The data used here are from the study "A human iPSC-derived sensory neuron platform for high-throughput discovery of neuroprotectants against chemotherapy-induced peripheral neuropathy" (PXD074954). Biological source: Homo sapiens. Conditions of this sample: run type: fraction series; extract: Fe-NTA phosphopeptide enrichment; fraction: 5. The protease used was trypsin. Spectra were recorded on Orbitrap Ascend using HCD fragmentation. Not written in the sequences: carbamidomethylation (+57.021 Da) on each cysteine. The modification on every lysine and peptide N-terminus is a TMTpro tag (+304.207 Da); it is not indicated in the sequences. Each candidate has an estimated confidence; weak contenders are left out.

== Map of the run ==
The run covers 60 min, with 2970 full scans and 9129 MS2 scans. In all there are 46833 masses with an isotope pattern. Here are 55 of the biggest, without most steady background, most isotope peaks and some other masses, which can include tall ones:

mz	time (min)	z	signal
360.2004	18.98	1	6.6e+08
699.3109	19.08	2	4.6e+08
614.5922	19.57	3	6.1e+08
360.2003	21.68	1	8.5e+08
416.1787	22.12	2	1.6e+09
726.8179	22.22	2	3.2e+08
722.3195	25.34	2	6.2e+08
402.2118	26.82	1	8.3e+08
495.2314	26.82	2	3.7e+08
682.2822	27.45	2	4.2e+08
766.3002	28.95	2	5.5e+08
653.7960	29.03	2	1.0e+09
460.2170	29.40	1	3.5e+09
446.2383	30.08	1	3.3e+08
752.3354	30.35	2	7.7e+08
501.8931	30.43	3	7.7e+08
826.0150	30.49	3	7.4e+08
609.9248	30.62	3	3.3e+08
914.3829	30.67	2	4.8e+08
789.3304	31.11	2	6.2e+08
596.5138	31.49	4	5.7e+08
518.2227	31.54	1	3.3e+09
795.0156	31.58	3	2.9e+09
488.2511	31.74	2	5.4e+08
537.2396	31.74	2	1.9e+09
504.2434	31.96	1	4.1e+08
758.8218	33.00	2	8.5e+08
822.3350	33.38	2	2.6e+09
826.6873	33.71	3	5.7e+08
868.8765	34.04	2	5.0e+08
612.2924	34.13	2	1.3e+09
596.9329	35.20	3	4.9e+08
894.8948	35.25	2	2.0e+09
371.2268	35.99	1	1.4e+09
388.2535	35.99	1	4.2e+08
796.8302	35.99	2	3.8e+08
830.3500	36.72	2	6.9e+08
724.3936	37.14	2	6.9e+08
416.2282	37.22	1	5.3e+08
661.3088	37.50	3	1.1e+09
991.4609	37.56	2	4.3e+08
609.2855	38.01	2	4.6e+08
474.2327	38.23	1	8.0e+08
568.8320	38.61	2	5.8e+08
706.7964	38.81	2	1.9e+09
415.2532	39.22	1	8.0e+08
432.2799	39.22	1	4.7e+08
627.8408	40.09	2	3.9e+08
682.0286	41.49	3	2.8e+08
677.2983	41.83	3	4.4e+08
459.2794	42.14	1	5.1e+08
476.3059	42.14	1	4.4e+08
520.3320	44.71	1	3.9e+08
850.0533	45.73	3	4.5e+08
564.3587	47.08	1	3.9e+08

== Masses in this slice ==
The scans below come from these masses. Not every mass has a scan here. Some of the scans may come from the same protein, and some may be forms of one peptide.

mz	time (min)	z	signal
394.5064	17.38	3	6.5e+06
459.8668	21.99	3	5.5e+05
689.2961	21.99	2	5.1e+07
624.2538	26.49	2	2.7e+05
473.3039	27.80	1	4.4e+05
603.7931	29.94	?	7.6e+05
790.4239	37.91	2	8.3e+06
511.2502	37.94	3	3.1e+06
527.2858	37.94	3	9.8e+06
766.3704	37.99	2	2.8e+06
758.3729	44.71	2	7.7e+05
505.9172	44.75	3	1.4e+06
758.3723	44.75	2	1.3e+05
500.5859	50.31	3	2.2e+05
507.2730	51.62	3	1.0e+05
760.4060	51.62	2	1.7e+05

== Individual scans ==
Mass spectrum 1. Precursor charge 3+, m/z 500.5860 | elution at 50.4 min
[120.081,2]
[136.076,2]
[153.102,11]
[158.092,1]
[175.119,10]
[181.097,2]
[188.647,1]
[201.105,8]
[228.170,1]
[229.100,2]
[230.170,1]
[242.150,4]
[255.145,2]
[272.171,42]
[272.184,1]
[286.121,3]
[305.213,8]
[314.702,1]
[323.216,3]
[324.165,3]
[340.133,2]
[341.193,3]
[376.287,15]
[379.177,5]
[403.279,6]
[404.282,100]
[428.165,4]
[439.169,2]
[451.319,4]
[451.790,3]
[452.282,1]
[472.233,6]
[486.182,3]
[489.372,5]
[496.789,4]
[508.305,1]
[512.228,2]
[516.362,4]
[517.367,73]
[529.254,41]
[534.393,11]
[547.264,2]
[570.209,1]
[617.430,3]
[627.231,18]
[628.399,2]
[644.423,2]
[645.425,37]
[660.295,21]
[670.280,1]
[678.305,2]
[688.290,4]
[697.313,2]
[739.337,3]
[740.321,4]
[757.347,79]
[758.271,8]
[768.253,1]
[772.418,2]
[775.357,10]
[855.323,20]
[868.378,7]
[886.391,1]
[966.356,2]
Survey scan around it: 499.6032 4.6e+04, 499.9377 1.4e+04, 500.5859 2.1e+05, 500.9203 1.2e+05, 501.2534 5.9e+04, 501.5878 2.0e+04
Matched peaks: 175.119: y1; 272.171: y2; 439.169: y3; 570.209: y4; 627.231: y5; 758.271: y6; 855.323: y7; 428.165: y7++; 404.282: b1; 517.367: b2; 645.425: b3; 158.092: y1-NH3; 255.145: y2-NH3; 341.193: y3-H3PO4; 472.233: y4-H3PO4; 529.254: y5-H3PO4; 660.295: y6-H3PO4; 757.347: y7-H3PO4; 379.177: y7-H3PO4++; 966.356: y8-NH3; 628.399: b3-NH3; 376.287: a1; 489.372: a2; 617.430: a3; 201.105: int(PM-CO); 229.100: int(PM); 242.150: int(IQ); 286.121: int(PMG); 305.213: intact tag
What it could be:
  VIQPMGMS[Phospho]PR (99%)
Protein: Chaperone Ric-8A (RIC8A, Q9NPQ8)

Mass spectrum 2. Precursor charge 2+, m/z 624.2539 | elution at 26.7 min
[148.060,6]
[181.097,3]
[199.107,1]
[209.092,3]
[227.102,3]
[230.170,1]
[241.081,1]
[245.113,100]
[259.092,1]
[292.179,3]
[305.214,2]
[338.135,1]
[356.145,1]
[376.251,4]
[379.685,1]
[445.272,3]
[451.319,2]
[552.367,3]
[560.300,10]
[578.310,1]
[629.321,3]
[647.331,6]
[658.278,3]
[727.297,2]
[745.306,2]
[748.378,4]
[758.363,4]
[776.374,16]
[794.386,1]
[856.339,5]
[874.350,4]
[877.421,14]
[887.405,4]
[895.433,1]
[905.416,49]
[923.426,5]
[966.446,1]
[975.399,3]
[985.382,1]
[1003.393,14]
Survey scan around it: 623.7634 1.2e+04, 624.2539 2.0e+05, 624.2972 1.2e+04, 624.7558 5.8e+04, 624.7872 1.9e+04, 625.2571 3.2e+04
Matched peaks: 148.060: y1; 245.113: y2; 376.251: b1; 658.278: b3; 745.306: b4; 874.350: b5; 1003.393: b6; 227.102: y2-H2O; 356.145: y3-H2O; 445.272: b2-H3PO4; 560.300: b3-H3PO4; 647.331: b4-H3PO4; 727.297: b4-H2O; 776.374: b5-H3PO4; 856.339: b5-H2O; 905.416: b6-H3PO4; 985.382: b6-H2O; 975.399: a6; 241.081: int(EE-H2O); 259.092: int(EE); 305.214: intact tag
What it could be:
  AS[Phospho]DSEEPE (95%)
Protein: Endoplasmic reticulum junction formation protein lunapark (LNPK, Q9C0E8)

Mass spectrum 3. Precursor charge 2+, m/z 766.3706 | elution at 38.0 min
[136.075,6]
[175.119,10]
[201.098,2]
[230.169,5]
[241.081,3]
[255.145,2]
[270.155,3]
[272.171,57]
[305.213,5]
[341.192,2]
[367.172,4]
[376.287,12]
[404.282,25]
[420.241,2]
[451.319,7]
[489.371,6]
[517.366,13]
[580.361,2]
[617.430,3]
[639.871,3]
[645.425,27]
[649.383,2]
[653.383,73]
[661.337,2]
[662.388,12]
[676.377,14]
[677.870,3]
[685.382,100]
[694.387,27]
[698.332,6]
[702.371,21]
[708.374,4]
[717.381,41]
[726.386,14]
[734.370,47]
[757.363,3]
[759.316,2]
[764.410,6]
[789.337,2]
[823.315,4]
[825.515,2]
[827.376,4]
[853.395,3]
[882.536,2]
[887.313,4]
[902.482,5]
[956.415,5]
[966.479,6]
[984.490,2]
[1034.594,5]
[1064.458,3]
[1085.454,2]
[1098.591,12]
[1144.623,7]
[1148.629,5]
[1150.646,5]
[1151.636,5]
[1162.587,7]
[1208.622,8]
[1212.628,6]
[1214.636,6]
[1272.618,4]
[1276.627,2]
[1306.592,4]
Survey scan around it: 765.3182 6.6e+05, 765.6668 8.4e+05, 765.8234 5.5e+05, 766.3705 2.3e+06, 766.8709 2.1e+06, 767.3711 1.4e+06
Against scan 1, this peptide measures about 31.99 Da heavier. The peaks in common include scan 1's b1, b2, b3, y1 and y2. Moved by the same mass: that scan's y7 to 887.313.
Matched peaks: 175.119: y1; 272.171: y2; 887.313: y7; 404.282: b1; 517.366: b2; 645.425: b3; 255.145: y2-NH3; 341.192: y3-H3PO4; 789.337: y7-H3PO4; 823.315: y7-CH4SO; 1064.458: y9-CH4SO; 825.515: b5-CH4SO; 882.536: b6-CH4SO; 1162.587: b8-H3PO4; 376.287: a1; 489.371: a2; 617.430: a3; 717.381: p-H3PO4++; 734.370: p-CH4SO++; 757.363: p-H2O++; 305.213: intact tag
What it could be:
  VIQPM[Oxidation]GM[Oxidation]S[Phospho]PR (99%)
Protein: Chaperone Ric-8A (RIC8A, Q9NPQ8)

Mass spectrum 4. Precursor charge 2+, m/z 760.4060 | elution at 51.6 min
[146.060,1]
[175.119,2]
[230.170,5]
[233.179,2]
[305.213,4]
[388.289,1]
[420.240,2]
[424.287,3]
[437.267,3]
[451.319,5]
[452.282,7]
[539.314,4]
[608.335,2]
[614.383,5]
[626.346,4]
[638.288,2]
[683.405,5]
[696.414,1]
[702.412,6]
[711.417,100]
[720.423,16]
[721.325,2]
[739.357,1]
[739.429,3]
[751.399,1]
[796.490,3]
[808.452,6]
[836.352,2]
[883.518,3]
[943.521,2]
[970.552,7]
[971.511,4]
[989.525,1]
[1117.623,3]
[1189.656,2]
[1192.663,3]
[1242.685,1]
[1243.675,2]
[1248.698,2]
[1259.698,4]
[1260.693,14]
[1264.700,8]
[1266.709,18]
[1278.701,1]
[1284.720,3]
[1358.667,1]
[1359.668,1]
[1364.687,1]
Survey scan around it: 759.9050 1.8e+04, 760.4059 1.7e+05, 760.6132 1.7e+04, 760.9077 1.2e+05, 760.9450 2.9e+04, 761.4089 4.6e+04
Matched peaks: 451.319: y1; 614.383: y2; 452.282: b1; 539.314: b2; 626.346: b3; 739.429: b4; 683.405: y3-H3PO4; 796.490: y4-H3PO4; 883.518: y5-H3PO4; 970.552: y6-H3PO4; 608.335: b3-H2O; 808.452: b5-H3PO4; 971.511: b6-H3PO4; 424.287: a1; 711.417: p-H3PO4++; 751.399: p-H2O++; 305.213: intact tag
What it could be:
  FSSLS[Phospho]YK (99%)
Protein: Phosphoprotein associated with glycosphingolipid-enriched microdomains 1 (PAG1, Q9NWQ8)

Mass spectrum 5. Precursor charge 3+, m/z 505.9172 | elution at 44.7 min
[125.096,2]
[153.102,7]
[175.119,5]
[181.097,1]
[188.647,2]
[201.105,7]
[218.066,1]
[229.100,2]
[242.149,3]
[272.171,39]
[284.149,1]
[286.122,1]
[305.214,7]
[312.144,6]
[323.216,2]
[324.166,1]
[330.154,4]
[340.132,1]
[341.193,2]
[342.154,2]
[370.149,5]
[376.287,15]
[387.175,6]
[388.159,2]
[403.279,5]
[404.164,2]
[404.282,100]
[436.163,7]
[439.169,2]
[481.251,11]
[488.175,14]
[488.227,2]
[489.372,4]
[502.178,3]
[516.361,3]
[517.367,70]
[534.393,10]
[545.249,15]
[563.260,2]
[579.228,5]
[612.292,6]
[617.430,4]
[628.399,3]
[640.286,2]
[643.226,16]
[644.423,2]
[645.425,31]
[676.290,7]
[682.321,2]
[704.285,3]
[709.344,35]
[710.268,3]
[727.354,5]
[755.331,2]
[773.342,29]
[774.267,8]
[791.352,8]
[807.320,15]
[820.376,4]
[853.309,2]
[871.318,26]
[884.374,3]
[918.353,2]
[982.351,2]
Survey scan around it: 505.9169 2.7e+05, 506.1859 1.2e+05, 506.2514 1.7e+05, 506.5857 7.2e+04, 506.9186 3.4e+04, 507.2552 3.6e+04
Compared with scan 3, this peptide measures about 16.00 Da lighter. Shared peaks include that scan's b1, b2, b3, y1 and y2. Shifted by that mass: scan 3's y7 to 871.318.
Matched peaks: 175.119: y1; 272.171: y2; 439.169: y3; 643.226: y5; 774.267: y6; 871.318: y7; 436.163: y7++; 404.282: b1; 517.367: b2; 645.425: b3; 341.193: y3-H3PO4; 488.227: y4-H3PO4; 545.249: y5-H3PO4; 579.228: y5-CH4SO; 676.290: y6-H3PO4; 710.268: y6-CH4SO; 773.342: y7-H3PO4; 807.320: y7-CH4SO; 853.309: y7-H2O; 387.175: y7-H3PO4++; 404.164: y7-CH4SO++; 982.351: y8-NH3; 628.399: b3-NH3; 376.287: a1; 489.372: a2; 617.430: a3; 201.105: int(PM-CO); 229.100: int(PM); 242.149: int(IQ); 286.122: int(PMG); 305.214: intact tag
What it could be:
  VIQPMGM[Oxidation]S[Phospho]PR (99%)
Protein: Chaperone Ric-8A (RIC8A, Q9NPQ8)

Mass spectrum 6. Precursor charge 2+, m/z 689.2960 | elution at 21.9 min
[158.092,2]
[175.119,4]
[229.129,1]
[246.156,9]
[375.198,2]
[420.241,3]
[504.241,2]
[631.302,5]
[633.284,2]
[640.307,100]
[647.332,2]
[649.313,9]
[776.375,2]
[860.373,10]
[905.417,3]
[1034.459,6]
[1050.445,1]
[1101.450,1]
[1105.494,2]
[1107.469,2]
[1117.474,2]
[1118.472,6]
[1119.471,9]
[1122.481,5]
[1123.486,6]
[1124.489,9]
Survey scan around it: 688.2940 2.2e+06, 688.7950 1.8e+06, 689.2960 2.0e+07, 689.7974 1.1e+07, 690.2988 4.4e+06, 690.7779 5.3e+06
Matched peaks: 175.119: y1; 246.156: y2; 375.198: y3; 504.241: y4; 633.284: y5; 420.241: b1; 158.092: y1-NH3; 229.129: y2-NH3; 860.373: y8-H3PO4; 647.332: b4-H3PO4; 776.375: b5-H3PO4; 905.417: b6-H3PO4; 1034.459: b7-H3PO4; 1105.494: b8-H3PO4; 640.307: p-H3PO4++
What it could be:
  DSAS[Phospho]EEEAR (55%)
  DS[Phospho]ASEEEAR (45%)
Protein: Cell growth-regulating nucleolar protein (LYAR, Q9NX58)

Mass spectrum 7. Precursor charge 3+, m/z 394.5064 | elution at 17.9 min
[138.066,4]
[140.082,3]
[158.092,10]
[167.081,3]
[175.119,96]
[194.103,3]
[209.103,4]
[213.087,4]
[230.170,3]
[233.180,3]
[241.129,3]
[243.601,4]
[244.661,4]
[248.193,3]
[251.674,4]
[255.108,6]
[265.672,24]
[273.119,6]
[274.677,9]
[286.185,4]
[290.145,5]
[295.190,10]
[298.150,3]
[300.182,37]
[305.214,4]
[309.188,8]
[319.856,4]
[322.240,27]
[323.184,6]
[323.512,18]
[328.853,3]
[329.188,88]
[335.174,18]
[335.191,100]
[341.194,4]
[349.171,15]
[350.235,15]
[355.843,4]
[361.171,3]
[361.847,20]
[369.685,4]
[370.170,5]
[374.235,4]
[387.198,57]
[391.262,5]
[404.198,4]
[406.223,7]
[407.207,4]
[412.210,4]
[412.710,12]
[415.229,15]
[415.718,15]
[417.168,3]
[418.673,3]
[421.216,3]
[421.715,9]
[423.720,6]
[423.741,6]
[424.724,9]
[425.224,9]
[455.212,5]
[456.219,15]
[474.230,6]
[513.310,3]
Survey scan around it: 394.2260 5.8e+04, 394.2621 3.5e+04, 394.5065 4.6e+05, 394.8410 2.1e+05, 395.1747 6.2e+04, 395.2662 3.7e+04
Matched peaks: no assignments
What it could be: not identified

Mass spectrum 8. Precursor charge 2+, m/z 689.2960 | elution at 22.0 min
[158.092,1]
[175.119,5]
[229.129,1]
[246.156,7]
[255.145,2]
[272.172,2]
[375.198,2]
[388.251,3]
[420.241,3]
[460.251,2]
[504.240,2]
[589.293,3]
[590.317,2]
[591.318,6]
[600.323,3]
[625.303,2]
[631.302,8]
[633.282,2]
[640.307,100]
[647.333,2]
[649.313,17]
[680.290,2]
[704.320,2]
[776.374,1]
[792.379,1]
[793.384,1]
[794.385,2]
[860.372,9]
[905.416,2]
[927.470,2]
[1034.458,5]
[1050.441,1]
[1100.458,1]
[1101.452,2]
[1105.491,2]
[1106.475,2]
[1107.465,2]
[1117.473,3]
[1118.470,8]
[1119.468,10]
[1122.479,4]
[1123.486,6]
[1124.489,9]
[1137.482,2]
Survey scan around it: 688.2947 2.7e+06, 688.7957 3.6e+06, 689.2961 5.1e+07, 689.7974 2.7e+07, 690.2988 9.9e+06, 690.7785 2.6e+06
Matched peaks: 175.119: y1; 246.156: y2; 375.198: y3; 504.240: y4; 633.282: y5; 420.241: b1; 158.092: y1-NH3; 229.129: y2-NH3; 860.372: y8-H3PO4; 647.333: b4-H3PO4; 776.374: b5-H3PO4; 905.416: b6-H3PO4; 1034.458: b7-H3PO4; 1105.491: b8-H3PO4; 640.307: p-H3PO4++; 680.290: p-H2O++
What it could be:
  DSAS[Phospho]EEEAR (65%)
  DS[Phospho]ASEEEAR (35%)
Protein: Cell growth-regulating nucleolar protein (LYAR, Q9NX58)

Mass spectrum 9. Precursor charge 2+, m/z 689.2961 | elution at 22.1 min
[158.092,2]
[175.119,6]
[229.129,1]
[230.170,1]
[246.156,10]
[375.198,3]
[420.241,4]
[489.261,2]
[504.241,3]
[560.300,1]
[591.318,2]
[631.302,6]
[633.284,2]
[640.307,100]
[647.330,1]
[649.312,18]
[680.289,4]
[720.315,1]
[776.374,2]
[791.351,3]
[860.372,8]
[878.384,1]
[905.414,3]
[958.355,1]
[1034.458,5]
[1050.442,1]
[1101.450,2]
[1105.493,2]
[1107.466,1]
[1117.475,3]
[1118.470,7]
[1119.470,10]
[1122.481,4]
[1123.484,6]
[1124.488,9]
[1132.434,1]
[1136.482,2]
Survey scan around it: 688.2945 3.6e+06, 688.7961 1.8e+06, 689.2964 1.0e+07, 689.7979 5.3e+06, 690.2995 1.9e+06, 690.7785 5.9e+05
Matched peaks: 175.119: y1; 246.156: y2; 375.198: y3; 504.241: y4; 633.284: y5; 720.315: y6; 791.351: y7; 958.355: y8; 420.241: b1; 1132.434: b7; 158.092: y1-NH3; 229.129: y2-NH3; 860.372: y8-H3PO4; 489.261: b2-H3PO4; 560.300: b3-H3PO4; 647.330: b4-H3PO4; 776.374: b5-H3PO4; 905.414: b6-H3PO4; 1034.458: b7-H3PO4; 1105.493: b8-H3PO4; 640.307: p-H3PO4++; 680.289: p-H2O++
What it could be:
  DS[Phospho]ASEEEAR (99%)
Protein: Cell growth-regulating nucleolar protein (LYAR, Q9NX58)

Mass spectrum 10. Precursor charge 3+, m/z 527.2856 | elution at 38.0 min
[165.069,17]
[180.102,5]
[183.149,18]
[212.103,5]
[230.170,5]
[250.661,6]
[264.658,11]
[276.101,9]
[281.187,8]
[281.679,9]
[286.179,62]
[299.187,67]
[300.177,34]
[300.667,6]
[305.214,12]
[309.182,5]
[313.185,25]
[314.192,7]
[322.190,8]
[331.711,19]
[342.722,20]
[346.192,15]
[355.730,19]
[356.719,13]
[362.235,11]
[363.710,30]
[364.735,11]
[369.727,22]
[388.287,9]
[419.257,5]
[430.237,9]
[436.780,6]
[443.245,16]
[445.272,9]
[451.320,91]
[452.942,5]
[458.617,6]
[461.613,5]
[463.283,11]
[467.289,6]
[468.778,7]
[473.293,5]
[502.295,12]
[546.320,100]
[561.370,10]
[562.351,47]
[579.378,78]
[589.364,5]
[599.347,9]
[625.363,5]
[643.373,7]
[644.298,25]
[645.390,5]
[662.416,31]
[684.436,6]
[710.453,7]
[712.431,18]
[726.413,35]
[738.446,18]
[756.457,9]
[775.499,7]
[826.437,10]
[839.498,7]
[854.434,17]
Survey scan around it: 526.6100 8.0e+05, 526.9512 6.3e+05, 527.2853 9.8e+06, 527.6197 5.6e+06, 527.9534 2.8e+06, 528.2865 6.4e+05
Matched peaks: 451.320: y1; 579.378: y2; 726.413: y3; 363.710: y3++; 839.498: y4; 468.778: y5++; 362.235: b1; 463.283: b2; 644.298: b3; 854.434: b5; 561.370: y2-H2O; 562.351: y2-NH3; 281.679: y2-NH3++; 662.416: y3-CH4SO; 331.711: y3-CH4SO++; 775.499: y4-CH4SO; 436.780: y5-CH4SO++; 445.272: b2-H2O; 546.320: b3-H3PO4; 643.373: b4-H3PO4; 756.457: b5-H3PO4; 826.437: a5; 276.101: int(M[Oxidation]Q); 305.214: intact tag
What it could be:
  GTT[Phospho]PLM[Oxidation]QK (95%)
Protein: a variant or close relative of Catenin delta-1 (CTNND1, O60716)

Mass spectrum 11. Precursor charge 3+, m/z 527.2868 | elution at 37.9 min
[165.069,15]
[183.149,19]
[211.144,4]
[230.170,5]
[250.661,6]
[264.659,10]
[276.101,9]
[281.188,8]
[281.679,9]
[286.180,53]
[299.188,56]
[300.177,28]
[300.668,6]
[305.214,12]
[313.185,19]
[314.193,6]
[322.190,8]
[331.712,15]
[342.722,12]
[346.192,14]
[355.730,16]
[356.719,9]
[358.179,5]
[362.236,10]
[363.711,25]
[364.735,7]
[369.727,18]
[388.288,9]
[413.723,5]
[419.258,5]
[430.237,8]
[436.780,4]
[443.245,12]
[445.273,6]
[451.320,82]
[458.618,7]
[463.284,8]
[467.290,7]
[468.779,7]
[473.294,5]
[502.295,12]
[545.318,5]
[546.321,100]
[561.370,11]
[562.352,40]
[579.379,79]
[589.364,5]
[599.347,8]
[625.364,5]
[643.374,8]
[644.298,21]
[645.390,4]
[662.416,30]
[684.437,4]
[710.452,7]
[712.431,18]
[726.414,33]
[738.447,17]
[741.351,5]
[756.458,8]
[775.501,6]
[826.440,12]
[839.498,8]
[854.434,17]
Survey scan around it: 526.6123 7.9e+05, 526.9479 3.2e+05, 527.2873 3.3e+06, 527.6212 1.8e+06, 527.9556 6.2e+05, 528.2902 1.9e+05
The same precursor as scan 10 and at about the same time. The peaks in common include that scan's b3, b5, y1, y2, y3, y3++, y4 and y5++.
Matched peaks: 451.320: y1; 579.379: y2; 726.414: y3; 363.711: y3++; 839.498: y4; 468.779: y5++; 362.236: b1; 463.284: b2; 644.298: b3; 741.351: b4; 854.434: b5; 561.370: y2-H2O; 562.352: y2-NH3; 281.679: y2-NH3++; 662.416: y3-CH4SO; 331.712: y3-CH4SO++; 775.501: y4-CH4SO; 436.780: y5-CH4SO++; 445.273: b2-H2O; 546.321: b3-H3PO4; 643.374: b4-H3PO4; 756.458: b5-H3PO4; 826.440: a5; 183.149: int(PL-CO); 211.144: int(PL); 276.101: int(M[Oxidation]Q); 358.179: int(PLM[Oxidation]); 305.214: intact tag
What it could be:
  GTT[Phospho]PLM[Oxidation]QK (90%)
  GT[Phospho]TPLM[Oxidation]QK (5%)
Protein: a variant or close relative of Catenin delta-1 (CTNND1, O60716)

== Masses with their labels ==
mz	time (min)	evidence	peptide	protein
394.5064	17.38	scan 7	not assigned	-
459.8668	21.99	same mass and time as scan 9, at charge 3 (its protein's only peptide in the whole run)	DS[Phospho]ASEEEAR	LYAR (rests on one peptide)
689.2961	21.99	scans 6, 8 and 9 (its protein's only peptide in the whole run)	DS[Phospho]ASEEEAR	LYAR (rests on one peptide)
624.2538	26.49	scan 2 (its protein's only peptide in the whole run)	AS[Phospho]DSEEPE	LNPK (rests on one peptide)
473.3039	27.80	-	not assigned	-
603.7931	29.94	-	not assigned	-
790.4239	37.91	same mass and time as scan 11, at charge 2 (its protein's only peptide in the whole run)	GTT[Phospho]PLM[Oxidation]QK (site uncertain)	a variant or close relative of CTNND1 (rests on one peptide)
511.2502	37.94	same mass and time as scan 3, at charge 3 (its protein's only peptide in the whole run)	VIQPM[Oxidation]GM[Oxidation]S[Phospho]PR	RIC8A (rests on one peptide)
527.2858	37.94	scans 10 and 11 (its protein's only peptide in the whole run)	GTT[Phospho]PLM[Oxidation]QK	a variant or close relative of CTNND1 (rests on one peptide)
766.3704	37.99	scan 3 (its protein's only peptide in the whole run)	VIQPM[Oxidation]GM[Oxidation]S[Phospho]PR	RIC8A (rests on one peptide)
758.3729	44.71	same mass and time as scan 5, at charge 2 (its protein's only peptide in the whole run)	VIQPMGM[Oxidation]S[Phospho]PR	RIC8A (rests on one peptide)
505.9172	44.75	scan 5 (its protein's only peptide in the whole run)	VIQPMGM[Oxidation]S[Phospho]PR	RIC8A (rests on one peptide)
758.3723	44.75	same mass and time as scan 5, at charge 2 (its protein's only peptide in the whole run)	VIQPMGM[Oxidation]S[Phospho]PR	RIC8A (rests on one peptide)
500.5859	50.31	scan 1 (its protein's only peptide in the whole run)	VIQPMGMS[Phospho]PR	RIC8A (rests on one peptide)
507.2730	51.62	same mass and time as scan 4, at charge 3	FSSLS[Phospho]YK	PAG1
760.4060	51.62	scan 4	FSSLS[Phospho]YK	PAG1